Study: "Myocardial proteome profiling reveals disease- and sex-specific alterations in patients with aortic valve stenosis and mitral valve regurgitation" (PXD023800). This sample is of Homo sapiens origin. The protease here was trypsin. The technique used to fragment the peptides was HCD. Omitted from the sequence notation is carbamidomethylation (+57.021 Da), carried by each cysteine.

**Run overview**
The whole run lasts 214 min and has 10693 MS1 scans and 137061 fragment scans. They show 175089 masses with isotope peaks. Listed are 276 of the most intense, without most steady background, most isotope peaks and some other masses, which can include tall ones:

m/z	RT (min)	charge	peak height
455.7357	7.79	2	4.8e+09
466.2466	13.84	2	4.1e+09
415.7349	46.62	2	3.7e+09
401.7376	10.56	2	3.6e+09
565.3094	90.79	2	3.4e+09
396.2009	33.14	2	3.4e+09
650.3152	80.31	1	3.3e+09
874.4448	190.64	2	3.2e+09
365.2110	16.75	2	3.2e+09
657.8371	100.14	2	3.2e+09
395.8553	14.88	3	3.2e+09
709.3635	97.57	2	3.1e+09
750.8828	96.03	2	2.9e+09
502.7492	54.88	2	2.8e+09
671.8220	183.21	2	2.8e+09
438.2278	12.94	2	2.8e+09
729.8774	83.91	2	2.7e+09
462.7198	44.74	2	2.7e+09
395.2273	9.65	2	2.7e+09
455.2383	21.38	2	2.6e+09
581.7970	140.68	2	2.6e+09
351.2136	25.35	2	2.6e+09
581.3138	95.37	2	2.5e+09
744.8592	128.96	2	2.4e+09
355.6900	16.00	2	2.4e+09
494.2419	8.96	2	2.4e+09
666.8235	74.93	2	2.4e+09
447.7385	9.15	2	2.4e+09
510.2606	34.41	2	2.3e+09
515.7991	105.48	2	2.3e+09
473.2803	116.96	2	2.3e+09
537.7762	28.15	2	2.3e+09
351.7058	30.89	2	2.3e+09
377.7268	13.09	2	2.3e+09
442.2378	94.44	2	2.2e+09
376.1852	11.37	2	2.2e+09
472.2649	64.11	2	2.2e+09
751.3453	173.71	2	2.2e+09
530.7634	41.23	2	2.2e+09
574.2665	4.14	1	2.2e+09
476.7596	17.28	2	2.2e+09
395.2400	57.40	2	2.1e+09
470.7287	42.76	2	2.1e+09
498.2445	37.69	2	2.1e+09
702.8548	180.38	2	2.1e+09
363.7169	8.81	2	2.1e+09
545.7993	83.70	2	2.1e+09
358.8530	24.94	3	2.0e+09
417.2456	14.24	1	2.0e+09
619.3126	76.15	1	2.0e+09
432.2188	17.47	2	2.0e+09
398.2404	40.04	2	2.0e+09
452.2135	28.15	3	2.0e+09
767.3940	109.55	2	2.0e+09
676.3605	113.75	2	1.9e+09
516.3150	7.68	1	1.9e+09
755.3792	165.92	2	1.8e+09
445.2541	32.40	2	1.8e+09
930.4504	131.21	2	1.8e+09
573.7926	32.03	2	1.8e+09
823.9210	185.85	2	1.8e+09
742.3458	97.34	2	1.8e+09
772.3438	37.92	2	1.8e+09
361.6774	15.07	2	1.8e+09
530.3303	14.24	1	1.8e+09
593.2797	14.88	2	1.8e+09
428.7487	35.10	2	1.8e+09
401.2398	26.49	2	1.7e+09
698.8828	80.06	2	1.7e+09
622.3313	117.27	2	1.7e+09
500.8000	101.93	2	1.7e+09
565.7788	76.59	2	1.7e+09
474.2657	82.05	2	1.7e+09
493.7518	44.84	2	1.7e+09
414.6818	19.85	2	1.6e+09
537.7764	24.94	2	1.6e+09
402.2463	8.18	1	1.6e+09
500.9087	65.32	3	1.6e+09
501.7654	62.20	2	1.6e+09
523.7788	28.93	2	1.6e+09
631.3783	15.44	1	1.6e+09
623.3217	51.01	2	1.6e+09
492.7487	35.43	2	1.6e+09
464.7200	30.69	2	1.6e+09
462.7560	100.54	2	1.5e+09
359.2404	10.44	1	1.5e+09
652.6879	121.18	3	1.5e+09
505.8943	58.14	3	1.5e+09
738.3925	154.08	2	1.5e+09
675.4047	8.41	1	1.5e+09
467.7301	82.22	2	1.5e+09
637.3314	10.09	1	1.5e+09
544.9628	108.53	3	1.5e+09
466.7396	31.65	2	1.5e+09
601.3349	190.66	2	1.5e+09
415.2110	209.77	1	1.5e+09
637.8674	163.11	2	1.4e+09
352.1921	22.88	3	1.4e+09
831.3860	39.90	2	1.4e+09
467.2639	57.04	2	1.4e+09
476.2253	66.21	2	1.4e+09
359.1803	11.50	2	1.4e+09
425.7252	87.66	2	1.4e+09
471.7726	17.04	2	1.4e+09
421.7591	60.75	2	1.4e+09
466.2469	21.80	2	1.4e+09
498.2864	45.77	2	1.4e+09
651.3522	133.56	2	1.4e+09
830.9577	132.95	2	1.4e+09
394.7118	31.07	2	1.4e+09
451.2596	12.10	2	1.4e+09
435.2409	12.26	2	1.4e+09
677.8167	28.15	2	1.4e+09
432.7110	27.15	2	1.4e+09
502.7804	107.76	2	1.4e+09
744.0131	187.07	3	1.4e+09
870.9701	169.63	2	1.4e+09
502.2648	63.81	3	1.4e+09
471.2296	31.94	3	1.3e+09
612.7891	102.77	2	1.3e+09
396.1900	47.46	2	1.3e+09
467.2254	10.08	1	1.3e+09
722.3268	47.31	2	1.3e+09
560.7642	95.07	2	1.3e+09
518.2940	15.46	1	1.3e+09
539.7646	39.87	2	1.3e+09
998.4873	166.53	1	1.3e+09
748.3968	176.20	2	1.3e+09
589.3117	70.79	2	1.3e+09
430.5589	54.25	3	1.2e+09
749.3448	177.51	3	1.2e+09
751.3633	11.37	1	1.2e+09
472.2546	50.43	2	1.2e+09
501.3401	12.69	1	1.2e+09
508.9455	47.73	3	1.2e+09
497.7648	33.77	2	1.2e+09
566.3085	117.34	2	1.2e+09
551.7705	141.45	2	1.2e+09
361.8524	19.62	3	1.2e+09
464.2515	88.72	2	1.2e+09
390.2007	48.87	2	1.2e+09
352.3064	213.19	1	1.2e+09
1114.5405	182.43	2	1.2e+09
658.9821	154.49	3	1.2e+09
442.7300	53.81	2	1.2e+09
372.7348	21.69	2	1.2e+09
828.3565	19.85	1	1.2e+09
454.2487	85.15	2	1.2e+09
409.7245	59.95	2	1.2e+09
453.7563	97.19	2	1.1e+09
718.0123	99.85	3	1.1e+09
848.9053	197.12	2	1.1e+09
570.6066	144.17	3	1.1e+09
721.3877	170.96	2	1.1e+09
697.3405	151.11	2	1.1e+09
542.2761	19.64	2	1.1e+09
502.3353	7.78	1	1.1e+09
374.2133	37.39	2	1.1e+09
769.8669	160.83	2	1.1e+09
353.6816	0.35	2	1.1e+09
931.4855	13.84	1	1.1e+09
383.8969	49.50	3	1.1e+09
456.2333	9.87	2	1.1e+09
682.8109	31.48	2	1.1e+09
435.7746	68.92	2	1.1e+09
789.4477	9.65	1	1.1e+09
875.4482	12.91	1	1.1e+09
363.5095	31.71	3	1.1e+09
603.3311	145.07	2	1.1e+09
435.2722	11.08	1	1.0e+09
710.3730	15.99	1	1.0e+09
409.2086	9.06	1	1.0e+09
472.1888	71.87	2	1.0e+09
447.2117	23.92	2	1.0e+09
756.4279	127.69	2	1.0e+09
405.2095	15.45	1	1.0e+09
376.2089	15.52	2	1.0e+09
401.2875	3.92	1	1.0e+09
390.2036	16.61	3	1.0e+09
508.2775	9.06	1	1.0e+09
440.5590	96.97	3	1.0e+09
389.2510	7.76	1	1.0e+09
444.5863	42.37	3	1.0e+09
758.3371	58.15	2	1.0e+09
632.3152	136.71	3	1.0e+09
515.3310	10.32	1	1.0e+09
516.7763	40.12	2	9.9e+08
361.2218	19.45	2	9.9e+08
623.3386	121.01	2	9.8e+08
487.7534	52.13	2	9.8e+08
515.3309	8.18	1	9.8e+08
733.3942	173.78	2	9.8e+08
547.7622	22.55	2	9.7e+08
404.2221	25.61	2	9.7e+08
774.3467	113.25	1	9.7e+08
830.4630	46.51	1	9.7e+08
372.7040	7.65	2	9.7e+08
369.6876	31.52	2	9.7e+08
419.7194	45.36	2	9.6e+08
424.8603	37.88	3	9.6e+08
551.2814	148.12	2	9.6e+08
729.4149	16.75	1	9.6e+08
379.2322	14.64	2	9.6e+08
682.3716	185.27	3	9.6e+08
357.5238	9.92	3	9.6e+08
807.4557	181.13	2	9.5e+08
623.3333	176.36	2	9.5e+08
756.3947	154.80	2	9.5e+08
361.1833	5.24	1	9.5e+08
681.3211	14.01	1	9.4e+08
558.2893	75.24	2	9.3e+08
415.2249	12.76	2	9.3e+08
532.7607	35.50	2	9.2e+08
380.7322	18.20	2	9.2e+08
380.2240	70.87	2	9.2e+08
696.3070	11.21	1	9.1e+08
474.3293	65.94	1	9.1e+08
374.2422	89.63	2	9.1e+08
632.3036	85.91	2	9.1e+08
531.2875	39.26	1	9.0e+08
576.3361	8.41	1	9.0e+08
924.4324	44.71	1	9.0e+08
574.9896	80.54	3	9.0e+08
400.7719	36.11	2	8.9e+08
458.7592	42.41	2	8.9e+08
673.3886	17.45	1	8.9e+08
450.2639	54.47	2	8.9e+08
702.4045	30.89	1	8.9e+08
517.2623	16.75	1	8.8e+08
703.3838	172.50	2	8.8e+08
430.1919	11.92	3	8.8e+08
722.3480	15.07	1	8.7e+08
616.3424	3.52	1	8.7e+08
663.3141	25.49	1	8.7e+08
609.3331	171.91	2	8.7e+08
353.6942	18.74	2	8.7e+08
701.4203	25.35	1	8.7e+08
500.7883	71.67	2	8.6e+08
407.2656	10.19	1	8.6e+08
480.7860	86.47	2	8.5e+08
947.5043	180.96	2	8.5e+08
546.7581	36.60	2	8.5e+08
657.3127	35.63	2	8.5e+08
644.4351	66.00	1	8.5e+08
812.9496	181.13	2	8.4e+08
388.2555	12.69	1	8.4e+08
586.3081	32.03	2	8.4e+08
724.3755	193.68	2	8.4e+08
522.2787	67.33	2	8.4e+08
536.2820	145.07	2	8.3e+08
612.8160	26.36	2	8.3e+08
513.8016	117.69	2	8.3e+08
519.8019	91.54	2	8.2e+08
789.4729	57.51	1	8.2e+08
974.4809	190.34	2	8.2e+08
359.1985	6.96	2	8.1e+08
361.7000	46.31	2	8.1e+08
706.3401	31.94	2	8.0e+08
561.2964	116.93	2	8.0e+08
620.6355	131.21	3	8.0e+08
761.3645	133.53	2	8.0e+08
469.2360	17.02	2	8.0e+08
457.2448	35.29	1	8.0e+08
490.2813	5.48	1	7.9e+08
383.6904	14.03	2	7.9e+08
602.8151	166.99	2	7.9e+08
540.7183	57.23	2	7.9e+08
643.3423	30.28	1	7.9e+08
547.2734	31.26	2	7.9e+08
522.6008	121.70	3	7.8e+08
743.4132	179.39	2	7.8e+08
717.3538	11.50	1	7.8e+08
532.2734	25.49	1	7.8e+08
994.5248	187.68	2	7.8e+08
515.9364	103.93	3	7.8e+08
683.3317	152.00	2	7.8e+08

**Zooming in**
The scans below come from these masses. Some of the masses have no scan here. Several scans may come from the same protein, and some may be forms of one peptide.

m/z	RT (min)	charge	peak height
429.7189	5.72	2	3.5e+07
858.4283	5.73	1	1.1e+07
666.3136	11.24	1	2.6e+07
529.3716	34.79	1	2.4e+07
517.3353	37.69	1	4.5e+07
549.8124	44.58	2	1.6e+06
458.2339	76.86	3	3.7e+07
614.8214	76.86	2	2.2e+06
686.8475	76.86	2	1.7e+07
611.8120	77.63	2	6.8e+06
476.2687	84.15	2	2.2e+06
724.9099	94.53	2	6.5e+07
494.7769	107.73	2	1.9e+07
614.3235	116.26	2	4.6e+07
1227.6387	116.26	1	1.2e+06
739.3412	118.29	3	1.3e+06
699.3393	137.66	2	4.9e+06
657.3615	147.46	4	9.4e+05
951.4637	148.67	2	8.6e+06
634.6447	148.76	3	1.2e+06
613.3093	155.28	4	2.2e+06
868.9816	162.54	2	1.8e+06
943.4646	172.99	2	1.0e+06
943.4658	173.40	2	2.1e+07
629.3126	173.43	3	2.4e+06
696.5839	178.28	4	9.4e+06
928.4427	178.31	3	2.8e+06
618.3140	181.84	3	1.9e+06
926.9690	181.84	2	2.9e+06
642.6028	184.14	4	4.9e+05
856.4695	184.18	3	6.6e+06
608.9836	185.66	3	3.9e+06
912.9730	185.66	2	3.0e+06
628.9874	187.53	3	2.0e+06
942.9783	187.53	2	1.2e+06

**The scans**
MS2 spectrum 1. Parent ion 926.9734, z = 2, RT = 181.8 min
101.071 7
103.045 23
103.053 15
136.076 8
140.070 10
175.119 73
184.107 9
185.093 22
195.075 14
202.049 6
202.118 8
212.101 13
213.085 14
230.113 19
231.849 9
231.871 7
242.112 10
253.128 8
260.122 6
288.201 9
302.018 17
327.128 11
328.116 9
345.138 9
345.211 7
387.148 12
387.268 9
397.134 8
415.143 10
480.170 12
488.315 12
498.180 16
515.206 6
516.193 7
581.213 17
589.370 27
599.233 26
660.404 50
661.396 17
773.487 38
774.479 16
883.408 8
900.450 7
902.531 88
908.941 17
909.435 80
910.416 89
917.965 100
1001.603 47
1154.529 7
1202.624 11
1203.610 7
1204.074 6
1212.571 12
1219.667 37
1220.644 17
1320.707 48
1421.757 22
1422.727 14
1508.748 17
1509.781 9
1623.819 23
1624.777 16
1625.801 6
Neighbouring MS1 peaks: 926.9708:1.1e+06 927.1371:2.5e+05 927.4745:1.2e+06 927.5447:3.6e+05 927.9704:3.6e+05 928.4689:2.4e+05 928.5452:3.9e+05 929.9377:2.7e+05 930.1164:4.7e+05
Best match: QTDSTTW(diox)VELATTVIR
P(correct): 0.90
Protein: Titin (TTN, Q8WZ42)
Ions assigned:
* 917.965 = parent-H2O++
* 902.531 = y8
* 175.119 = y1
* 660.404 = y6
* 1320.707 = y11
* 1001.603 = y9
* 773.487 = y7
* 1219.667 = y10
* 589.370 = y5
* 1623.819 = y14
* 1421.757 = y12
* 230.113 = b2
* 213.085 = b2-NH3
* 212.101 = b2-H2O
* 488.315 = y4
* 1202.624 = y10-NH3
* 327.128 = b3-H2O
* 415.143 = b4-NH3
* 288.201 = y2
* 345.138 = b3
* 328.116 = b3-NH3
* 387.268 = y3
* 202.118 = a2
* 101.071 = a1
* 516.193 = b5-NH3
* 515.206 = b5-H2O

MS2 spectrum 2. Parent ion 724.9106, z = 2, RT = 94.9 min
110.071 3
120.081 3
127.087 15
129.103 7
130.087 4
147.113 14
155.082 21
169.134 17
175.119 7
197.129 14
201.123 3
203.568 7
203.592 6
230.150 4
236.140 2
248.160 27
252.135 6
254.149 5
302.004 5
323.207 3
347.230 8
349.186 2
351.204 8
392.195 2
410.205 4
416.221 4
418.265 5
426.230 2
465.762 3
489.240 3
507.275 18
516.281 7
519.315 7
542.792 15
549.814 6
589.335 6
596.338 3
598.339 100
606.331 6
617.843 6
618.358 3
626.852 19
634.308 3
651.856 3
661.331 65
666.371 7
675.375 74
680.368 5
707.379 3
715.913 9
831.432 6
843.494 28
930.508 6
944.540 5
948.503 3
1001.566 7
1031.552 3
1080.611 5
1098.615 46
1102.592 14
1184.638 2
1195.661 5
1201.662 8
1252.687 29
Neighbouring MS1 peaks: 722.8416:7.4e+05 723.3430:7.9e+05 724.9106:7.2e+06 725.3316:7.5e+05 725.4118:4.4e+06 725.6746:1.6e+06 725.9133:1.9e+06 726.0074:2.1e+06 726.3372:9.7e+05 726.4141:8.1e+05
Best match: VPGPPGTPQVTAVTK
P(correct): 0.99
Protein: Titin (TTN, Q8WZ42)
Ions assigned:
* 598.339 = y12++
* 675.375 = y14++
* 1098.615 = y11
* 1252.687 = y13
* 843.494 = y8
* 248.160 = y2
* 155.082 = internal PG
* 626.852 = y13++
* 169.134 = a2
* 127.087 = internal PG-CO
* 1102.592 = b12
* 197.129 = b2
* 147.113 = y1
* 715.913 = parent-H2O++
* 1201.662 = b13
* 351.204 = b4
* 347.230 = y3
* 519.315 = y5
* 666.371 = y14-H2O++
* 129.103 = y1-H2O
* 1001.566 = y10
* 252.135 = internal PGP
* 831.432 = b9
* 617.843 = y13-H2O++
* 549.814 = y11++
* 589.335 = y12-H2O++
* 606.331 = b7
* 930.508 = b10
* 944.540 = y9
* 418.265 = y4
* 1195.661 = y12
* 254.149 = b3
* 1080.611 = y11-H2O
* 230.150 = y2-H2O
* 130.087 = y1-NH3
* 201.123 = internal VT
* 1031.552 = b11
* 596.338 = internal PQVTAV
* 323.207 = a4
* 349.186 = internal PGPP
* 236.140 = b3-H2O
* 1184.638 = b13-NH3

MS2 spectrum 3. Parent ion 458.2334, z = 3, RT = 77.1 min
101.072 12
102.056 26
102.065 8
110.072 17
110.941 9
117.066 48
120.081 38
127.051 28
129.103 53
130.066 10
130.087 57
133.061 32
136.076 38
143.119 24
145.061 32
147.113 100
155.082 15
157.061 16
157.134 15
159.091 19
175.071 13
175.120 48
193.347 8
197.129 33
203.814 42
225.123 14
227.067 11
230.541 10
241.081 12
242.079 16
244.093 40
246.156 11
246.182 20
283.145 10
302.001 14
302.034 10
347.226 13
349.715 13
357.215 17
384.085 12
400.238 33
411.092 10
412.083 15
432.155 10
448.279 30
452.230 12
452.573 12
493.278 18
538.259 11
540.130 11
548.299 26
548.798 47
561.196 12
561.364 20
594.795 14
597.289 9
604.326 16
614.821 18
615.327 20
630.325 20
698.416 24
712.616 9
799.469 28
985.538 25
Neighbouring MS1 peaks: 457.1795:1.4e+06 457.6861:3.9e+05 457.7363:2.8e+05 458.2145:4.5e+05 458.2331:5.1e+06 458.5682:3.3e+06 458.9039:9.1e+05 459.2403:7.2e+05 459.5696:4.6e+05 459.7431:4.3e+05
Best match: GSDQWTHITTVK
P(correct): 0.99
Protein: Titin (TTN, Q8WZ42)
Ions assigned:
* 147.113 = y1
* 130.087 = y1-NH3
* 129.103 = y1-H2O
* 117.066 = a2
* 548.798 = y9-NH3++
* 244.093 = internal DQ
* 400.238 = y7++
* 145.061 = b2
* 448.279 = y4
* 799.469 = y7
* 127.051 = b2-H2O
* 548.299 = y9-H2O++
* 985.538 = y8
* 698.416 = y6
* 246.182 = y2
* 615.327 = y10++ isotope
* 561.364 = y5
* 159.091 = immonium W
* 493.278 = y8++
* 614.821 = y10++
* 110.072 = immonium H
* 242.079 = b3-H2O
* 347.226 = y3
* 349.715 = y6++
* 452.230 = parent-H2O+++
* 101.072 = immonium Q

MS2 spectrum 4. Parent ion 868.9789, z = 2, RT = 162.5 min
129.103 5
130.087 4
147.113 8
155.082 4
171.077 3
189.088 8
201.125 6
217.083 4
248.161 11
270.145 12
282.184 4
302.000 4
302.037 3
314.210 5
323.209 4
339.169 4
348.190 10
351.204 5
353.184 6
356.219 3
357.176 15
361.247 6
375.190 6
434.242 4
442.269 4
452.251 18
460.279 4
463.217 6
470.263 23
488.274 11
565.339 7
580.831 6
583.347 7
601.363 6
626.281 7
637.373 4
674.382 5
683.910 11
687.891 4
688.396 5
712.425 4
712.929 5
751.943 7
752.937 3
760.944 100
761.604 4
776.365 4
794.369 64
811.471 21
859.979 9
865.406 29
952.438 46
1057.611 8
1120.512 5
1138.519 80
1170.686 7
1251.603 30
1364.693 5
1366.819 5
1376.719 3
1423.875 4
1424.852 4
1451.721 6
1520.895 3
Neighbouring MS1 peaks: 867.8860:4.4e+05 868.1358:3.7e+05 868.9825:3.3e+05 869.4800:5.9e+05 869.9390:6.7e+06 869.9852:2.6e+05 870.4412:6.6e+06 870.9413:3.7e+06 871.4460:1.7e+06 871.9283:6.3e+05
Best match: DTPGPVLNLRPTDITK
P(correct): 0.99
Protein: Titin (TTN, Q8WZ42)
Ions assigned:
* 760.944 = y14++
* 811.471 = y15++
* 248.161 = y2
* 683.910 = y12++
* 859.979 = parent-H2O++
* 189.088 = a2
* 1057.611 = y9
* 147.113 = y1
* 751.943 = y14-H2O++
* 1170.686 = y10
* 361.247 = y3
* 353.184 = internal TPGP
* 580.831 = b11++
* 129.103 = y1-H2O
* 712.929 = y13++ isotope
* 1366.819 = y12
* 351.204 = internal PGPV
* 674.382 = y6
* 130.087 = y1-NH3
* 712.425 = y13++
* 217.083 = b2
* 1376.719 = b13
* 1520.895 = y14

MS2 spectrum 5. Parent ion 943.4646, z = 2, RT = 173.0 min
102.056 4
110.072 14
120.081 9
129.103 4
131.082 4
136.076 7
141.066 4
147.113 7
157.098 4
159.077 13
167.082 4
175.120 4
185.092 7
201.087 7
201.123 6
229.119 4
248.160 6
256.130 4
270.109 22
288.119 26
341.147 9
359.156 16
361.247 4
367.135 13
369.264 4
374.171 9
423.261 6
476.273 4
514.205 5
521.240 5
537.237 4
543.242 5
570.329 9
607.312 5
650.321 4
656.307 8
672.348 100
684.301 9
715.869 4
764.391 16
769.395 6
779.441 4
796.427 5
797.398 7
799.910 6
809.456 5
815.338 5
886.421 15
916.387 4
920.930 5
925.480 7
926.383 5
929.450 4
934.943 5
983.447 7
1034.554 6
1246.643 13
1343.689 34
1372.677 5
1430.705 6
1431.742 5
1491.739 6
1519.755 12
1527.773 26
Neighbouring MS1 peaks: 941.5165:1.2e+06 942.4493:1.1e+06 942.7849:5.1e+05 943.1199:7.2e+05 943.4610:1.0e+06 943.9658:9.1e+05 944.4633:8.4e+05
Best match: ASEAPSPPDSLNIMDITK
P(correct): 0.99
Protein: Titin (TTN, Q8WZ42)
Ions assigned:
* 672.348 = y12++
* 1343.689 = y12
* 288.119 = b3
* 1527.773 = y14
* 270.109 = b3-H2O
* 359.156 = b4
* 764.391 = y14++
* 159.077 = b2
* 1246.643 = y11
* 341.147 = b4-H2O
* 201.087 = internal EA
* 185.092 = internal PS
* 147.113 = y1
* 248.160 = y2
* 799.910 = y15++
* 1034.554 = y9
* 201.123 = internal SL
* 607.312 = y5
* 543.242 = b6
* 129.103 = y1-H2O
* 476.273 = y4
* 167.082 = internal PS-H2O
* 102.056 = immonium E
* 141.066 = b2-H2O
* 131.082 = a2
* 256.130 = internal APS
* 229.119 = internal DI
* 361.247 = y3
* 715.869 = y13++
* 157.098 = internal PS-CO

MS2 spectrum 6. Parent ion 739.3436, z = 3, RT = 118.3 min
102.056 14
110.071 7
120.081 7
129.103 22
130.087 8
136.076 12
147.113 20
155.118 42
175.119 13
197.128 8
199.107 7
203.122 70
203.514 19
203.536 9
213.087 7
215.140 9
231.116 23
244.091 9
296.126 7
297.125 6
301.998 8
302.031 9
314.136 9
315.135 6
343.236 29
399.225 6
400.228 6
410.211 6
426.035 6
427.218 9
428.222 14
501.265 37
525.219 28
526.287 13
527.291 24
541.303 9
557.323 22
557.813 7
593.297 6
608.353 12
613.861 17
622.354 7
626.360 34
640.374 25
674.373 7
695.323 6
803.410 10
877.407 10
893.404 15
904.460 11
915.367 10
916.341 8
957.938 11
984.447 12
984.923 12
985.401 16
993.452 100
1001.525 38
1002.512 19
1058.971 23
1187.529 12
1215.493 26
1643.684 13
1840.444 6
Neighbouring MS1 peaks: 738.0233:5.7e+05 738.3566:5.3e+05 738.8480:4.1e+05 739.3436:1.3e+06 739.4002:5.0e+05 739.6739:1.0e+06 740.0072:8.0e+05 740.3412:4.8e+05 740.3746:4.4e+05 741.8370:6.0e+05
Best match: VMAENEYGIGEPTETTEPVK and a sodium ion in place of a proton (+21.982 Da), position not fixed by the fragments
P(correct): 0.90
Protein: Titin (TTN, Q8WZ42)
Ions assigned:
* 993.452 = y18++
* 203.122 = a2
* 1001.525 = y9
* 501.265 = y9++
* 343.236 = y3
* 1215.493 = b11
* 231.116 = b2
* 1058.971 = y19++
* 129.103 = y1-H2O
* 147.113 = y1
* 893.404 = y16++
* 102.056 = immonium E
* 1643.684 = b15
* 984.447 = y18-H2O++
* 136.076 = immonium Y
* 984.923 = y18-NH3++
* 957.938 = y17++
* 904.460 = y8
* 803.410 = y7
* 427.218 = internal TEPV
* 244.091 = internal EN
* 197.128 = internal PV
* 130.087 = y1-NH3
* 674.373 = y6
* 199.107 = internal PT

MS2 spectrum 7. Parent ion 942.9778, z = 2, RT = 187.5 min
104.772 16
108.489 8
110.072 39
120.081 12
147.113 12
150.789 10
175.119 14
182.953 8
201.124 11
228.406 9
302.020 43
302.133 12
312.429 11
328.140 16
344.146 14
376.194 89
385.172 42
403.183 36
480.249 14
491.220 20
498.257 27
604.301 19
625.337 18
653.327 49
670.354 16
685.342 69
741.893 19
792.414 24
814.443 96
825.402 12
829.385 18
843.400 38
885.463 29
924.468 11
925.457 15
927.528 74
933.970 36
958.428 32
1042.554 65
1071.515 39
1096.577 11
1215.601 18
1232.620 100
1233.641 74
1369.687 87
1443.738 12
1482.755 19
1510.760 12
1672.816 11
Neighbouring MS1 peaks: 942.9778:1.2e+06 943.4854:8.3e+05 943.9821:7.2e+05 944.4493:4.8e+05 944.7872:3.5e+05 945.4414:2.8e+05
Best match: DSVTLHW(kyn)DLPLIDGGSR
P(correct): 0.90
Protein: Titin (TTN, Q8WZ42)
Ions assigned:
* 1232.620 = y11
* 814.443 = y8
* 376.194 = y4
* 1369.687 = y12
* 927.528 = y9
* 685.342 = y12++
* 1042.554 = y10
* 653.327 = b6
* 385.172 = b4-H2O
* 110.072 = immonium H
* 1071.515 = b9
* 843.400 = b7
* 403.183 = b4
* 933.970 = parent-H2O++
* 958.428 = b8
* 885.463 = y16++
* 498.257 = b5-H2O
* 792.414 = y14++
* 491.220 = y5
* 604.301 = y6
* 1482.755 = y13
* 741.893 = y13++
* 1215.601 = y11-NH3
* 328.140 = internal HW(kyn)
* 175.119 = y1
* 302.133 = b3
* 201.124 = internal VT

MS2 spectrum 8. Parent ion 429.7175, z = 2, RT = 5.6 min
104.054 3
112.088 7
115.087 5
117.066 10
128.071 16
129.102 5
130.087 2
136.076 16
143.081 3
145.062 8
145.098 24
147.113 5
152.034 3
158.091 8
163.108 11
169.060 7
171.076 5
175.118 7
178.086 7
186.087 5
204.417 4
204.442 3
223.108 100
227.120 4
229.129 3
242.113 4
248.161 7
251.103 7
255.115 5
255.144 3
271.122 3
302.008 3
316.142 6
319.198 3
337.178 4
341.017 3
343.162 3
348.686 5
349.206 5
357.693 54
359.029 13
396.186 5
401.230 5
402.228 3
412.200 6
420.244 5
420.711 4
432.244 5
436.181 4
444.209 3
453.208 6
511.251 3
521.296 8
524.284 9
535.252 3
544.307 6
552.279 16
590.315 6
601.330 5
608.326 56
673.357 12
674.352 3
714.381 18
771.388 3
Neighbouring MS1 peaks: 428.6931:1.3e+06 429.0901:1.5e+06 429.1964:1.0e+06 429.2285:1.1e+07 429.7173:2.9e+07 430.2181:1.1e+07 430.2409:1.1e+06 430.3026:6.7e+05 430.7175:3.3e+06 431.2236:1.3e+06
Best match: SYSTATTK
P(correct): 0.90
Protein: Titin (TTN, Q8WZ42)
Ions assigned:
* 223.108 = a2
* 608.326 = y6
* 136.076 = immonium Y
* 521.296 = y5
* 251.103 = b2
* 248.161 = y2
* 590.315 = y6-H2O
* 129.102 = y1-H2O
* 420.244 = y4
* 349.206 = y3
* 147.113 = y1
* 420.711 = parent-H2O++
* 771.388 = y7
* 130.087 = y1-NH3

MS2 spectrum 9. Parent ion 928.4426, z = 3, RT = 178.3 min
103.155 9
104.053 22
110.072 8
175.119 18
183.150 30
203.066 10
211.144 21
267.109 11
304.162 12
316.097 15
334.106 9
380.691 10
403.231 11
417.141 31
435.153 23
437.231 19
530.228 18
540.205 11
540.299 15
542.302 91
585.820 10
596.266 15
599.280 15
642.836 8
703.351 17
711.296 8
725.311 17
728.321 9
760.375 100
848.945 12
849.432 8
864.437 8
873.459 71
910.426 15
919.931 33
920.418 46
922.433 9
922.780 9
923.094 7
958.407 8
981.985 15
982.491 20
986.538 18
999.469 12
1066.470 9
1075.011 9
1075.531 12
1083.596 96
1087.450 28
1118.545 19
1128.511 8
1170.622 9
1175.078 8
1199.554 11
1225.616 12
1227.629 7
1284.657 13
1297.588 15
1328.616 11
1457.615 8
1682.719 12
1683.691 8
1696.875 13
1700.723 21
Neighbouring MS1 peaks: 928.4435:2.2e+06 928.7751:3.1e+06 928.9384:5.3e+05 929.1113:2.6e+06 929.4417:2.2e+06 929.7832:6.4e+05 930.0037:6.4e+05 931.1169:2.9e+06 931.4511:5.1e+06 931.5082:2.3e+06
Best match: DSMTISWHEPLSDGGSPILGYHVER
P(correct): 0.99
Protein: Titin (TTN, Q8WZ42)
Ions assigned:
* 760.375 = y6
* 1083.596 = y9
* 542.302 = y9++
* 873.459 = y7
* 417.141 = b4-H2O
* 183.150 = internal PL-CO
* 1087.450 = b9
* 435.153 = b4
* 104.053 = immonium M
* 211.144 = internal PL
* 1700.723 = b16
* 982.491 = y18++ isotope
* 437.231 = y7++
* 1118.545 = y20++
* 530.228 = b5-H2O
* 986.538 = y8
* 175.119 = y1
* 703.351 = y5
* 316.097 = b3-H2O
* 981.985 = y18++
* 1297.588 = b11
* 1284.657 = y12
* 1696.875 = y16
* 1225.616 = y22++
* 1682.719 = b16-H2O
* 848.945 = y16++
* 304.162 = y2
* 403.231 = y3
* 267.109 = internal HE
* 380.691 = y6++
* 585.820 = y10++
* 203.066 = b2
* 1170.622 = y10
* 922.780 = parent-NH3+++
* 1075.011 = y19++
* 922.433 = parent-H2O+++
* 334.106 = b3
* 642.836 = y12++
* 1175.078 = y21++
* 110.072 = immonium H
* 958.407 = b8

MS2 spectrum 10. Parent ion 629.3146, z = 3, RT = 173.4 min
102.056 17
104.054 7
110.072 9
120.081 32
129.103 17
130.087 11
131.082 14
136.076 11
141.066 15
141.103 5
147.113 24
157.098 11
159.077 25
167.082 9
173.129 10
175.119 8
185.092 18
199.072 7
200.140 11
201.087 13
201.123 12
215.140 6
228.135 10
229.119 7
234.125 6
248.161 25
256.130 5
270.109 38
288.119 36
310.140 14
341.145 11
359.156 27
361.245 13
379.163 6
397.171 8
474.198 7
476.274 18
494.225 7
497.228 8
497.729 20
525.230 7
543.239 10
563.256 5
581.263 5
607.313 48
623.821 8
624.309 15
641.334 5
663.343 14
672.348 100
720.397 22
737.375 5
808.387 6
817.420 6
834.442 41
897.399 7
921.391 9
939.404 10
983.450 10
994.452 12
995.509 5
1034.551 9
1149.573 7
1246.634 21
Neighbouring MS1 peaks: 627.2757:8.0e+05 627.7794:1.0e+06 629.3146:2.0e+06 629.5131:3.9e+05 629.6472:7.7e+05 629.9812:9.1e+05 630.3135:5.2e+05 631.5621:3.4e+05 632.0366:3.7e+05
Same neutral mass as scan 5, at another charge and at about the same time. The peaks in common include that scan's y1, y2, y3, y4, y5, y9, y11 and y12++.
Best match: ASEAPSPPDSLNIMDITK
P(correct): 0.99
Protein: Titin (TTN, Q8WZ42)
Ions assigned:
* 672.348 = y12++
* 607.313 = y5
* 834.442 = y7
* 270.109 = b3-H2O
* 288.119 = b3
* 359.156 = b4
* 248.161 = y2
* 159.077 = b2
* 147.113 = y1
* 720.397 = y6
* 1246.634 = y11
* 185.092 = internal PS
* 476.274 = y4
* 129.103 = y1-H2O
* 102.056 = immonium E
* 141.066 = b2-H2O
* 131.082 = a2
* 310.140 = internal PPD
* 663.343 = y12-H2O++
* 201.087 = internal EA
* 361.245 = y3
* 201.123 = internal SL
* 157.098 = internal PS-CO
* 200.140 = internal LN-CO
* 130.087 = y1-NH3
* 341.145 = b4-H2O
* 543.239 = b6
* 228.135 = internal LN
* 173.129 = internal SL-CO
* 939.404 = b10
* 1034.551 = y9
* 921.391 = b10-H2O
* 167.082 = internal PS-H2O
* 623.821 = y11++
* 397.171 = internal SPPD
* 525.230 = b6-H2O
* 494.225 = internal PSPPD
* 104.054 = immonium M
* 1149.573 = y10
* 229.119 = internal DI
* 215.140 = internal IT
* 817.420 = y7-NH3
* 256.130 = internal APS

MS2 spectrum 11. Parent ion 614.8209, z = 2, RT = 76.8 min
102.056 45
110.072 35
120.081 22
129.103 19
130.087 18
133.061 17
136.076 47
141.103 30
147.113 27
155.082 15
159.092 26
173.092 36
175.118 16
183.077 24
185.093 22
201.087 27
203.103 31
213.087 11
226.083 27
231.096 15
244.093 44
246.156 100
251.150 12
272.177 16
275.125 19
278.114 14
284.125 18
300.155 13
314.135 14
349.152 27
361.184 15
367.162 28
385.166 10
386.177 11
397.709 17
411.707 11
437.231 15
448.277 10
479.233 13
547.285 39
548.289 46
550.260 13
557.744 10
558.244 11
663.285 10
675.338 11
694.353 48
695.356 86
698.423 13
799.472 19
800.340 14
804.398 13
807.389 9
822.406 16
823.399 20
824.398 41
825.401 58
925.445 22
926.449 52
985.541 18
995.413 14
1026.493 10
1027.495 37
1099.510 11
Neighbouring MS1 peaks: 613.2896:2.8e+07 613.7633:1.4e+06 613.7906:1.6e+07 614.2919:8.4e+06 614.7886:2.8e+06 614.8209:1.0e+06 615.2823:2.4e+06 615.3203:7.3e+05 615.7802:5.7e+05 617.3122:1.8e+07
Relative to scan 3, the neutral mass is about 144.05 Da lighter. The two peak together, so the shorter may have broken off the longer in the ion source. Shared peaks include scan 3's y1, y4, y6, y7 and y8.
Best match: DQWTHITTVK
P(correct): 0.99
Protein: Titin (TTN, Q8WZ42)
Ions assigned:
* 244.093 = b2
* 110.072 = immonium H
* 147.113 = y1
* 226.083 = b2-H2O
* 159.092 = immonium W
* 129.103 = y1-H2O
* 799.472 = y7
* 985.541 = y8
* 130.087 = y1-NH3
* 272.177 = y5-H2O++
* 698.423 = y6
* 448.277 = y4

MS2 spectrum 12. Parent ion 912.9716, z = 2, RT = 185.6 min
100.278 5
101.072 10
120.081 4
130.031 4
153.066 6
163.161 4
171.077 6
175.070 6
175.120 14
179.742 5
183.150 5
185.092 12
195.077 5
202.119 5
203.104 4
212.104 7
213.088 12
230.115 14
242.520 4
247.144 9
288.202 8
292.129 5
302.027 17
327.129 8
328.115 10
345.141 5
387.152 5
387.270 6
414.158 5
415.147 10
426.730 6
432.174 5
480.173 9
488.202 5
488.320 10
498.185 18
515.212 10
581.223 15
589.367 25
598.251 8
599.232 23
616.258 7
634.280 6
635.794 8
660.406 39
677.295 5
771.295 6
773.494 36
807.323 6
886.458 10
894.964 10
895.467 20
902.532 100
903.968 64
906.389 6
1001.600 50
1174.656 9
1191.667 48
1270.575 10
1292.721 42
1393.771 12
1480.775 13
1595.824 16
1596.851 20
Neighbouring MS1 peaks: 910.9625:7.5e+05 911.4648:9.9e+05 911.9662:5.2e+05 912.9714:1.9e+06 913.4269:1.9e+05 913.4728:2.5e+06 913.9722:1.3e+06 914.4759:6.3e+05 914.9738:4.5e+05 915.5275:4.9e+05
Against scan 1, the neutral mass is about 28.00 Da lighter. Recurring here: scan 1's y2, y3, y4, y5, y6, y7, y8 and y9. Moved by the same mass: that scan's y10 to 1191.667, y11 to 1292.721, y12 to 1393.771, y14 to 1595.824.
Best match: QTDSTTW(kyn)VELATTVIR
P(correct): 0.90
Protein: Titin (TTN, Q8WZ42)
Ions assigned:
* 902.532 = y8
* 903.968 = parent-H2O++
* 1001.600 = y9
* 1191.667 = y10
* 1292.721 = y11
* 660.406 = y6
* 773.494 = y7
* 589.367 = y5
* 1595.824 = y14
* 230.115 = b2
* 175.120 = y1
* 1393.771 = y12
* 213.088 = b2-NH3
* 185.092 = internal TT-H2O
* 415.147 = b4-NH3
* 488.320 = y4
* 101.072 = a1
* 515.212 = b5-H2O
* 328.115 = b3-NH3
* 1174.656 = y10-NH3
* 288.202 = y2
* 327.129 = b3-H2O
* 212.104 = b2-H2O
* 616.258 = b6-H2O
* 807.323 = b7-NH3
* 387.270 = y3
* 906.389 = b8-NH3
* 414.158 = b4-H2O
* 432.174 = b4
* 292.129 = internal TW(kyn)
* 202.119 = a2
* 345.141 = b3
* 203.104 = internal TT

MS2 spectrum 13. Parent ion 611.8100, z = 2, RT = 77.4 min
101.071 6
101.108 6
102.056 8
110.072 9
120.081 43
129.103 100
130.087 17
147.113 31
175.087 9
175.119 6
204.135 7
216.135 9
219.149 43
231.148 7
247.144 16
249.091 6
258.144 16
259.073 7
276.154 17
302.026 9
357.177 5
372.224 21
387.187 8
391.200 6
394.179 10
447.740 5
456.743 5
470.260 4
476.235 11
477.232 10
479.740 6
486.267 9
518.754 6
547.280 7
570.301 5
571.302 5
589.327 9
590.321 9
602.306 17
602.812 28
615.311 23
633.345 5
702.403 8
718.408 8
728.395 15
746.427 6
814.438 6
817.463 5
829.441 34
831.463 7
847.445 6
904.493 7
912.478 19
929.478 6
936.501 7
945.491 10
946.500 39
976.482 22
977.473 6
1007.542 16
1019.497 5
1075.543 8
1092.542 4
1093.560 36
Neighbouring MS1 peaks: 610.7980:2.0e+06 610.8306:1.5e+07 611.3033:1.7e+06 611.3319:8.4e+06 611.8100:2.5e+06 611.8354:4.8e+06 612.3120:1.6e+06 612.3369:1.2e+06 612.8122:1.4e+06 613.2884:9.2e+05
Best match: FVM(ox)TIENPAGK
P(correct): 0.99
Protein: Titin (TTN, Q8WZ42)
Ions assigned:
* 129.103 = y1-H2O
* 219.149 = a2
* 120.081 = immonium F
* 829.441 = y8
* 147.113 = y1
* 602.812 = parent-H2O++
* 615.311 = y6
* 976.482 = y9
* 372.224 = y4
* 912.478 = y9-CH4SO
* 130.087 = y1-NH3
* 247.144 = b2
* 258.144 = y3-NH3
* 728.395 = y7
* 394.179 = b3
* 486.267 = y5
* 102.056 = immonium E
* 1075.543 = y10
* 204.135 = y2
* 249.091 = internal M(ox)T
* 101.108 = immonium K
* 479.740 = y9-H2O++
* 357.177 = internal IEN
* 1019.497 = b9

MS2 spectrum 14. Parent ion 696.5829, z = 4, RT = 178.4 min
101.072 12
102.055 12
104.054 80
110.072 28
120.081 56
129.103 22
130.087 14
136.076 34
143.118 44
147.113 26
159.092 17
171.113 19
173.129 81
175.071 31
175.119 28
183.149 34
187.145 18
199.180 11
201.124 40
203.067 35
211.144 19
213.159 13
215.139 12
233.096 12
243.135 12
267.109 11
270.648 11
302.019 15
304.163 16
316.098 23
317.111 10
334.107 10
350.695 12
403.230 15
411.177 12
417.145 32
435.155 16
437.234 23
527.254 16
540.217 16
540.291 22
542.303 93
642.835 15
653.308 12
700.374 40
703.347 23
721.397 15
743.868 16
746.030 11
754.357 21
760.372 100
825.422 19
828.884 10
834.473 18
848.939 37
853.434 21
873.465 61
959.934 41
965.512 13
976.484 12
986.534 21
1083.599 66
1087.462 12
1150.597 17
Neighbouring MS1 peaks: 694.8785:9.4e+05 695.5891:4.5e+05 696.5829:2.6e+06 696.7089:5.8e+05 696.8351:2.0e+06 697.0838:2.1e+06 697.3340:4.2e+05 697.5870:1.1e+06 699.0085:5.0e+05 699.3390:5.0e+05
The same neutral mass as scan 9, at another charge and at about the same time. The peaks in common include scan 9's y6, y7, y7++, y8, y9, y9++, y12++ and y16++.
Best match: DSMTISWHEPLSDGGSPILGYHVER
P(correct): 0.99
Protein: Titin (TTN, Q8WZ42)
Ions assigned:
* 760.372 = y6
* 542.303 = y9++
* 173.129 = internal IS-CO
* 104.054 = immonium M
* 1083.599 = y9
* 873.465 = y7
* 143.118 = internal LG-CO
* 201.124 = internal IS
* 848.939 = y16++
* 203.067 = b2
* 183.149 = internal PL-CO
* 136.076 = immonium Y
* 417.145 = b4-H2O
* 175.071 = a2
* 110.072 = immonium H
* 175.119 = y1
* 316.098 = b3-H2O
* 437.234 = y7++
* 703.347 = y5
* 540.291 = y4
* 986.534 = y8
* 211.144 = internal PL
* 171.113 = internal LG
* 187.145 = internal TI-CO
* 159.092 = immonium W
* 435.155 = b4
* 743.868 = y14++
* 304.163 = y2
* 540.217 = internal SWHE
* 642.835 = y12++
* 403.230 = y3
* 102.055 = immonium E
* 1087.462 = b9
* 215.139 = internal TI
* 233.096 = internal MT
* 411.177 = internal SWH
* 267.109 = internal HE
* 270.648 = y4++
* 746.030 = y20+++
* 317.111 = internal SDGG
* 334.107 = b3

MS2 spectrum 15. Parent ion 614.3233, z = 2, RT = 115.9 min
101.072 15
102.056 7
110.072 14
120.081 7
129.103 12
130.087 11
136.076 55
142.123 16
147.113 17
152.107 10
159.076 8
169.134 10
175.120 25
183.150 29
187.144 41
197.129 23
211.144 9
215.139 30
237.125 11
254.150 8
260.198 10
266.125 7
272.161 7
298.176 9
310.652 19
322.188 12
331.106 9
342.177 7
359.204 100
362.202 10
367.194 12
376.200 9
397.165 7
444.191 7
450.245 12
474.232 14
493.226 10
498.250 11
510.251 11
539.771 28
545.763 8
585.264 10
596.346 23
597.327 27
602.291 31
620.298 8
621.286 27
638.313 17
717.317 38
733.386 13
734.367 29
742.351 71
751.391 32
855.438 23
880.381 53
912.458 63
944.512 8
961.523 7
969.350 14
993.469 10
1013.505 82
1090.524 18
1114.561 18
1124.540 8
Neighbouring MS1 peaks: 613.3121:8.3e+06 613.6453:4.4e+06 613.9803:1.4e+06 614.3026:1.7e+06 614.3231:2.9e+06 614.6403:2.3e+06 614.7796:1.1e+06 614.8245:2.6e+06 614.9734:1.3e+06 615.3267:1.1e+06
Best match: LTTGLEYQFR
P(correct): 0.99
Protein: Titin (TTN, Q8WZ42)
Ions assigned:
* 1013.505 = y8
* 742.351 = y5
* 912.458 = y7
* 136.076 = immonium Y
* 187.144 = a2
* 215.139 = b2
* 597.327 = b6-H2O
* 175.120 = y1
* 197.129 = b2-H2O
* 855.438 = y6
* 1114.561 = y9
* 101.072 = immonium Q
* 322.188 = y2
* 450.245 = y3
* 498.250 = y8-H2O++
* 298.176 = b3-H2O
* 254.150 = internal TGL-H2O
* 102.056 = immonium E
* 272.161 = internal TGL
* 120.081 = immonium F
Likely co-fragmented peptide: QLMHQLPIYDQDPSR, 3+, precursor 614.31. Ions: y3 359.204, y4 474.232, b4 510.251, y5 602.291, b5 638.313, y6 717.317, b6 751.391, y7 880.381, b8 961.523, y8 993.469, y9 1090.524

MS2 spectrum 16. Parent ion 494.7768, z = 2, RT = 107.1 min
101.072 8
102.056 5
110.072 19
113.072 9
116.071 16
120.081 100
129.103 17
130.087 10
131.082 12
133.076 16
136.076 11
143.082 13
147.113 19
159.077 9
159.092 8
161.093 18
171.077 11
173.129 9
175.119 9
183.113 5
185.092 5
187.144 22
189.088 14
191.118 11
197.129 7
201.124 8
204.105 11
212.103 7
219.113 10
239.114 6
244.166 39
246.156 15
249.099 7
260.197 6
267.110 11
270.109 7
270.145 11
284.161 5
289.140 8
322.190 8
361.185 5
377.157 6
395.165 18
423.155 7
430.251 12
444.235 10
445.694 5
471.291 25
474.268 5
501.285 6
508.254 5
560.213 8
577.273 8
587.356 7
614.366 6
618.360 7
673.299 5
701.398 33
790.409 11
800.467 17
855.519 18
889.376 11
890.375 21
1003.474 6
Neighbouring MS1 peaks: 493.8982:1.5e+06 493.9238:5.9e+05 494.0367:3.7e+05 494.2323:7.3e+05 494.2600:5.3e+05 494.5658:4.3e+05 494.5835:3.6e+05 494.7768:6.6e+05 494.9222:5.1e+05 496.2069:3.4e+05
Best match: STVSLAWPK
P(correct): 0.99
Protein: Titin (TTN, Q8WZ42)
Ions assigned:
* 244.166 = y2
* 701.398 = y6
* 147.113 = y1
* 161.093 = a2
* 129.103 = y1-H2O
* 800.467 = y7
* 189.088 = b2
* 171.077 = b2-H2O
* 270.145 = b3-H2O
* 130.087 = y1-NH3
* 159.092 = immonium W
* 614.366 = y5
* 501.285 = y4

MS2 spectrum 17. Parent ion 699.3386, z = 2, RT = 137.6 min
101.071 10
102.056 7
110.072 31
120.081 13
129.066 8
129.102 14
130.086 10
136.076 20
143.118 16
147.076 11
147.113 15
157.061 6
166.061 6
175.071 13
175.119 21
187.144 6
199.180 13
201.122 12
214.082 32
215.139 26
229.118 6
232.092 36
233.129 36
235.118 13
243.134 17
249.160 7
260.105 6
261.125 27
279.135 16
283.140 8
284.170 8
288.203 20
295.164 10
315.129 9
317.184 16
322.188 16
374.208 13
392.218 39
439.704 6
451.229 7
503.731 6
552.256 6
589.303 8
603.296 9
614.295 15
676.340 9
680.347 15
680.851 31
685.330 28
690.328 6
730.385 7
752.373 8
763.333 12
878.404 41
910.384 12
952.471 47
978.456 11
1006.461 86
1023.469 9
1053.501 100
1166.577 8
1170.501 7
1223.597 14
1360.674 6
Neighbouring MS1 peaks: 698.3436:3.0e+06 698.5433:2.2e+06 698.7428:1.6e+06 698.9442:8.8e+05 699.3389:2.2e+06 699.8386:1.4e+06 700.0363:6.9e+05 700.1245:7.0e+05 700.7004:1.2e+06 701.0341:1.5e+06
Best match: SSGLTD(-h2o)GIAYEFR
P(correct): 0.45
Not ruled out: SSGLT(-h2o)DGIAYEFR (confidence 0.40)
Positional isomers that this scan does not fully resolve.
Protein: Titin (TTN, Q8WZ42)
Ions assigned for the leading candidate:
* 1053.501 = y9
* 232.092 = b3
* 214.082 = b3-H2O
* 685.330 = y5
* 175.119 = y1
* 136.076 = immonium Y
* 322.188 = y2
* 614.295 = y4
* 1223.597 = y11
* 120.081 = immonium F
* 175.071 = b2
* 147.076 = a2
* 603.296 = y11-H2O++
* 1166.577 = y10
* 102.056 = immonium E
* 451.229 = y3
* 690.328 = parent-H2O++
* 157.061 = b2-H2O

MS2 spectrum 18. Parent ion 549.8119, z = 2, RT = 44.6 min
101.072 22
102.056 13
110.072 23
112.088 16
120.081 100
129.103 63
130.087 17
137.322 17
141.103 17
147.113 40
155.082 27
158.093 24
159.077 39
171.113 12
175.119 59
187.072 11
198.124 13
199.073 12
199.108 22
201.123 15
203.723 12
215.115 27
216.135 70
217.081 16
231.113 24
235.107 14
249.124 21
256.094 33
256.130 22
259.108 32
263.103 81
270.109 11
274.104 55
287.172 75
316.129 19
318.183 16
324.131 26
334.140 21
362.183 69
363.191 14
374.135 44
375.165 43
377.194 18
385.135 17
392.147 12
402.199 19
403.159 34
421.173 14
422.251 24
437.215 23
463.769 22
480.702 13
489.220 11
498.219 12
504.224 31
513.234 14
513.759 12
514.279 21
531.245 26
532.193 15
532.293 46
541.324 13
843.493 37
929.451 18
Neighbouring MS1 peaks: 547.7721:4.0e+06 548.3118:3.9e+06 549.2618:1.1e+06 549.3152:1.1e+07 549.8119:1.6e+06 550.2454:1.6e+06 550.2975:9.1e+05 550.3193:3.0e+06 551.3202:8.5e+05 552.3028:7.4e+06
Best match: not identified

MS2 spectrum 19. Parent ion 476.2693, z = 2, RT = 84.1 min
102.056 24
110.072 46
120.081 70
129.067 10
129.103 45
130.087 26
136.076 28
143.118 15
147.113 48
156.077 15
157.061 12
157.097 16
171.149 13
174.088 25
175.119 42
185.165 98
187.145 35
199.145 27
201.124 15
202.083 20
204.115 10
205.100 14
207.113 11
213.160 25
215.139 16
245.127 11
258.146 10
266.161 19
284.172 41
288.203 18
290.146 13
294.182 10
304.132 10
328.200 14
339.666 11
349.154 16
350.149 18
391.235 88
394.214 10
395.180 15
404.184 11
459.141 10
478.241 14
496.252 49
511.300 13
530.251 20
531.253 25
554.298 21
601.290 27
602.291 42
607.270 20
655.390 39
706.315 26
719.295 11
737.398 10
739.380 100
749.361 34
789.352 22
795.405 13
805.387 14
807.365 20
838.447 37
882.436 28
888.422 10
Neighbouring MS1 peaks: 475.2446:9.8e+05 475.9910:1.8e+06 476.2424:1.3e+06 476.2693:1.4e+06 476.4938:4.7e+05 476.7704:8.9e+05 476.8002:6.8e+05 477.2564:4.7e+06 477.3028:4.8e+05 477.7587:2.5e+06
Best match: IVANYPFK
P(correct): 0.99
Protein: Titin (TTN, Q8WZ42)
Ions assigned:
* 739.380 = y6
* 185.165 = a2
* 391.235 = y3
* 120.081 = immonium F
* 147.113 = y1
* 129.103 = y1-H2O
* 838.447 = y7
* 136.076 = immonium Y
* 130.087 = y1-NH3
* 213.160 = b2
* 554.298 = y4
* 349.154 = internal ANY
* 294.182 = y2

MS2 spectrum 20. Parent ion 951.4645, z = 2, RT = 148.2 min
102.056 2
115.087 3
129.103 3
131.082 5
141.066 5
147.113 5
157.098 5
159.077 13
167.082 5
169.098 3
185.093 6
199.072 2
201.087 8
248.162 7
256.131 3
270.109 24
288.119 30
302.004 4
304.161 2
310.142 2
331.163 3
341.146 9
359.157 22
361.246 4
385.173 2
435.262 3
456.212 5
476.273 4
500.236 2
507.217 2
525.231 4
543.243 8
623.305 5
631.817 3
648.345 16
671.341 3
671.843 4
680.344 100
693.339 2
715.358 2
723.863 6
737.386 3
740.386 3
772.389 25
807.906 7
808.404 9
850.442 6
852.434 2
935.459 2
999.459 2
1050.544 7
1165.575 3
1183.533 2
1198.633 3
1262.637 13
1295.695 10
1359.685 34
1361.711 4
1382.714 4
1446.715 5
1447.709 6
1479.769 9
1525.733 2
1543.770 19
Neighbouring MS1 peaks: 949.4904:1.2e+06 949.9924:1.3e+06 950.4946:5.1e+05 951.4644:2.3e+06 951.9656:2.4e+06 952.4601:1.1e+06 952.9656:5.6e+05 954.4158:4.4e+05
Compared with scan 10, this peptide measures about 15.99 Da heavier. Shared peaks include scan 10's b2, b3, b4, b6, y1, y2, y3 and y4. Shifted by that mass: scan 10's y5 to 623.305, y7 to 850.442, y9 to 1050.544, y10 to 1165.575, y11 to 1262.637.
Best match: ASEAPSPPDSLNIM(ox)DITK
P(correct): 0.99
Protein: Titin (TTN, Q8WZ42)
Ions assigned:
* 680.344 = y12++
* 1359.685 = y12
* 288.119 = b3
* 772.389 = y14++
* 270.109 = b3-H2O
* 359.157 = b4
* 1543.770 = y14
* 648.345 = y12-CH4SO++
* 1262.637 = y11
* 159.077 = b2
* 1295.695 = y12-CH4SO
* 341.146 = b4-H2O
* 1479.769 = y14-CH4SO
* 808.404 = y15++ isotope
* 543.243 = b6
* 201.087 = internal EA
* 248.162 = y2
* 807.906 = y15++
* 1050.544 = y9
* 1447.709 = y13 isotope
* 850.442 = y7
* 185.093 = internal PS
* 723.863 = y13++
* 141.066 = b2-H2O
* 623.305 = y5
* 1446.715 = y13
* 147.113 = y1
* 456.212 = b5
* 157.098 = internal PS-CO
* 131.082 = a2
* 167.082 = internal PS-H2O
* 671.843 = y12-NH3++
* 1382.714 = y13-CH4SO
* 476.273 = y4
* 525.231 = b6-H2O
* 361.246 = y3
* 1198.633 = y11-CH4SO
* 331.163 = a4
* 256.131 = internal APS
* 671.341 = y12-H2O++
* 1165.575 = y10
* 740.386 = y14-CH4SO++
* 129.103 = y1-H2O
* 631.817 = y11++
* 169.098 = internal AP
* 102.056 = immonium E
* 310.142 = internal PPD
* 715.358 = y13-NH3++
* 385.173 = internal SEAP

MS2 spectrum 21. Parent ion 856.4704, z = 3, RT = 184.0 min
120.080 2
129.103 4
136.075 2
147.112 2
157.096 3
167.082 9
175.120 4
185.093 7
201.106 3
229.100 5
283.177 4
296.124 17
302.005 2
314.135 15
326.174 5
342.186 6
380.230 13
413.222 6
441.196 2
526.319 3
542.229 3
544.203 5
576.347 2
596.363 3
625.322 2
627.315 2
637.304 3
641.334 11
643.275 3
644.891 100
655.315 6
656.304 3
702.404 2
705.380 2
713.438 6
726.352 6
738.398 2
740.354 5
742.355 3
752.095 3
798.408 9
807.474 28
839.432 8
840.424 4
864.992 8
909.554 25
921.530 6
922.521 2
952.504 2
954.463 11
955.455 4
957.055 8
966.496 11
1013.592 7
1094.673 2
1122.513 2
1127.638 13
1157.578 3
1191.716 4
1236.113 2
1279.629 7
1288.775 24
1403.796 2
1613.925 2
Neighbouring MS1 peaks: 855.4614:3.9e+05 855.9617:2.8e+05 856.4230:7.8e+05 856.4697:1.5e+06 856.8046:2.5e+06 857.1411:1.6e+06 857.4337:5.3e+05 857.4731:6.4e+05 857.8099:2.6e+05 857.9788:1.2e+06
Best match: PSEPMLALDPIDPPGKPVPLNITR
P(correct): 0.99
Protein: Titin (TTN, Q8WZ42)
Ions assigned:
* 644.891 = y12++
* 807.474 = y15++
* 909.554 = y8
* 1288.775 = y12
* 296.124 = b3-H2O
* 314.135 = b3
* 1127.638 = y21++
* 380.230 = internal PPGK
* 954.463 = b9
* 641.334 = internal PMLALD
* 167.082 = b2-H2O
* 957.055 = y18++
* 864.992 = y16++
* 839.432 = b8
* 185.093 = b2
* 1279.629 = b12
* 1013.592 = y19++
* 713.438 = y6
* 921.530 = y17++
* 655.315 = b6
* 726.352 = b7
* 413.222 = internal PMLA
* 342.186 = internal PML
* 326.174 = internal LDP
* 229.100 = internal PM
* 1191.716 = y11
* 175.120 = y1
* 283.177 = internal PGK
* 201.106 = internal PM-CO
* 542.229 = b5
* 752.095 = y21+++
* 637.304 = b6-H2O
* 596.363 = y11++
* 157.096 = a2
* 627.315 = a6
* 1094.673 = y10
* 441.196 = internal DPID
* 702.404 = y13++
* 1403.796 = y13

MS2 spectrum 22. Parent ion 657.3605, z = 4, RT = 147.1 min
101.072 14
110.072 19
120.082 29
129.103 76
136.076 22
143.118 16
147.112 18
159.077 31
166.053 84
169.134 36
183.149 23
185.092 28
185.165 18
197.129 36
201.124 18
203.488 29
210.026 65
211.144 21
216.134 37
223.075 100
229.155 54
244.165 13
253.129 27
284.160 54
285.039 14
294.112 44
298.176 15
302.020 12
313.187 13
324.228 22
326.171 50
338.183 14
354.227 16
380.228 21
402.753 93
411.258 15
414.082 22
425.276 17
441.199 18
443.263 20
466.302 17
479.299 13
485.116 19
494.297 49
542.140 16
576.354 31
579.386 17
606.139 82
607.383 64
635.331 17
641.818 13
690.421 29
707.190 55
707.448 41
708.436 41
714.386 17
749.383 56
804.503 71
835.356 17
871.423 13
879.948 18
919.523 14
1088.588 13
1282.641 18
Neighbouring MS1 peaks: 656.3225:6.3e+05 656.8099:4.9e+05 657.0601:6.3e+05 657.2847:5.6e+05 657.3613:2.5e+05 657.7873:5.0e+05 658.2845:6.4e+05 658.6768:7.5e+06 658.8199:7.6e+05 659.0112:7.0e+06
Best match: SKPSKPSEPM(ox)LALDPIDPPGKPVPL
P(correct): 0.60
Not ruled out: SKPSKP(ox)SEPMLALDPIDPPGKPVPL (confidence 0.10); SKPSKPSEP(ox)MLALDPIDPPGKPVPL (confidence 0.10); SKP(ox)SKPSEPMLALDPIDPPGKPVPL (confidence 0.05)
Positional isomers that this scan does not fully resolve.
Protein: Titin (TTN, Q8WZ42)
Ions assigned for the leading candidate:
* 402.753 = y8++
* 804.503 = y8
* 749.383 = b14++
* 229.155 = y2
* 326.171 = internal LDP
* 707.448 = y7
* 216.134 = b2
* 576.354 = internal PPGKPV
* 690.421 = y7-NH3
* 380.228 = internal PPGK
* 211.144 = y2-H2O
* 441.199 = internal DPID
* 635.331 = b12++
* 425.276 = y4
* 354.227 = y7++
* 919.523 = y9
* 313.187 = b3
* 479.299 = internal PGKPV

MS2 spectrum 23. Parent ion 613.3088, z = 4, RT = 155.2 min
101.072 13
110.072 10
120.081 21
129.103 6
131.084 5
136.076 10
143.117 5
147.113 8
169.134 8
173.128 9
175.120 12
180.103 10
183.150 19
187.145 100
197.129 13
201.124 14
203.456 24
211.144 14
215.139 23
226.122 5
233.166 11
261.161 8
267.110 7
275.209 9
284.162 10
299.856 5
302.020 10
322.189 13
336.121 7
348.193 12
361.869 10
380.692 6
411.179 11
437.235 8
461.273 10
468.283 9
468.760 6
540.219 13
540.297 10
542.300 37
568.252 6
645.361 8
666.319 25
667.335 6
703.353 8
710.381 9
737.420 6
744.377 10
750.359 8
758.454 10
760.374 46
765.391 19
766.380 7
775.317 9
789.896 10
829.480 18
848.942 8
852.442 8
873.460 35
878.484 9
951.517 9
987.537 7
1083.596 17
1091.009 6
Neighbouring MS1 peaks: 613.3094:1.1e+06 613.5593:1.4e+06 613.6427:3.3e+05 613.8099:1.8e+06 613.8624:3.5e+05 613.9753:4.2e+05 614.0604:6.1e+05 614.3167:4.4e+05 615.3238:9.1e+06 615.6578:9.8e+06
Compared with scan 14, the neutral mass is about 333.10 Da lighter. Recurring here: scan 14's y4, y5, y6, y7, y7++, y9, y9++ and y16++.
Best match: TISWHEPLSDGGSPILGYHVER
P(correct): 0.90
Protein: Titin (TTN, Q8WZ42)
Ions assigned:
* 187.145 = a2
* 760.374 = y6
* 542.300 = y9++
* 873.460 = y7
* 215.139 = b2
* 183.150 = internal PL-CO
* 1083.596 = y9
* 211.144 = internal PL
* 201.124 = internal IS
* 540.219 = internal SWHE
* 197.129 = b2-H2O
* 175.120 = y1
* 411.179 = internal SWH
* 361.869 = y9+++
* 110.072 = immonium H
* 284.162 = b3-H2O
* 540.297 = y4
* 136.076 = immonium Y
* 173.128 = internal IS-CO
* 848.942 = y16++
* 703.353 = y5
* 437.235 = y7++
* 267.110 = internal HE
* 380.692 = y6++

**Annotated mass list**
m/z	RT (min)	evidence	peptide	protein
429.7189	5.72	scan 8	SYSTATTK	TTN
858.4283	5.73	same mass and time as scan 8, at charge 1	SYSTATTK	TTN
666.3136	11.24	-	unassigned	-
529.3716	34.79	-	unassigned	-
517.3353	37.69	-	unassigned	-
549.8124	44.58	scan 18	unassigned	-
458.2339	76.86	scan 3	GSDQWTHITTVK	TTN
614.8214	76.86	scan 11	DQWTHITTVK	TTN
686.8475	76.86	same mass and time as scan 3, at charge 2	GSDQWTHITTVK	TTN
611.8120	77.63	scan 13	FVM(ox)TIENPAGK	TTN
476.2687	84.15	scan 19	IVANYPFK	TTN
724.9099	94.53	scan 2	VPGPPGTPQVTAVTK	TTN
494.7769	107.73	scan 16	STVSLAWPK	TTN
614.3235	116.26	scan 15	LTTGLEYQFR	TTN
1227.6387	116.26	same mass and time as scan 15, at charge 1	LTTGLEYQFR	TTN
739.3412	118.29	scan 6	VMAENEYGIGEPTETTEPVK, carrying a sodium ion in place of a proton (+21.982 Da) at an undetermined site	TTN
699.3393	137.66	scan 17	SSGLTD(-h2o)GIAYEFR (site uncertain)	TTN
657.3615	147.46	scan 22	SKPSKPSEPM(ox)LALDPIDPPGKPVPL (site uncertain)	TTN
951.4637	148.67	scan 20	ASEAPSPPDSLNIM(ox)DITK	TTN
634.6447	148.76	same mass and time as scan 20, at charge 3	ASEAPSPPDSLNIM(ox)DITK	TTN
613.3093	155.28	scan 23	TISWHEPLSDGGSPILGYHVER	TTN
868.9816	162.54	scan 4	DTPGPVLNLRPTDITK	TTN
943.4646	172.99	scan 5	ASEAPSPPDSLNIMDITK	TTN
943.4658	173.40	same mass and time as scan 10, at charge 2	ASEAPSPPDSLNIMDITK	TTN
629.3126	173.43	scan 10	ASEAPSPPDSLNIMDITK	TTN
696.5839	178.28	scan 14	DSMTISWHEPLSDGGSPILGYHVER	TTN
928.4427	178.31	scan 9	DSMTISWHEPLSDGGSPILGYHVER	TTN
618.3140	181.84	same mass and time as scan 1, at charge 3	QTDSTTW(diox)VELATTVIR	TTN
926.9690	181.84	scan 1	QTDSTTW(diox)VELATTVIR	TTN
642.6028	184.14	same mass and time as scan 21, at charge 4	PSEPMLALDPIDPPGKPVPLNITR	TTN
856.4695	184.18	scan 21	PSEPMLALDPIDPPGKPVPLNITR	TTN
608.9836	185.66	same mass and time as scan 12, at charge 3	QTDSTTW(kyn)VELATTVIR	TTN
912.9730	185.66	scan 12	QTDSTTW(kyn)VELATTVIR	TTN
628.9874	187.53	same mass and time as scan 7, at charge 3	DSVTLHW(kyn)DLPLIDGGSR	TTN
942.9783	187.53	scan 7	DSVTLHW(kyn)DLPLIDGGSR	TTN

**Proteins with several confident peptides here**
- Scans 1, 2, 3, 4, 5, 6, 7, 8, 9, 10, 11, 12, 13, 14, 15, 16, 17, 19, 20, 21, 22 and 23: 18 peptides of Titin (TTN, Q8WZ42). These scans cover residues 21772-21782, 21793-21825, 21840-21847, 21868-21914, 21934-21945, 22127-22142, 22150-22159, 22177-22224, 22247-22259 and 22269-22297 of its 34350 residues.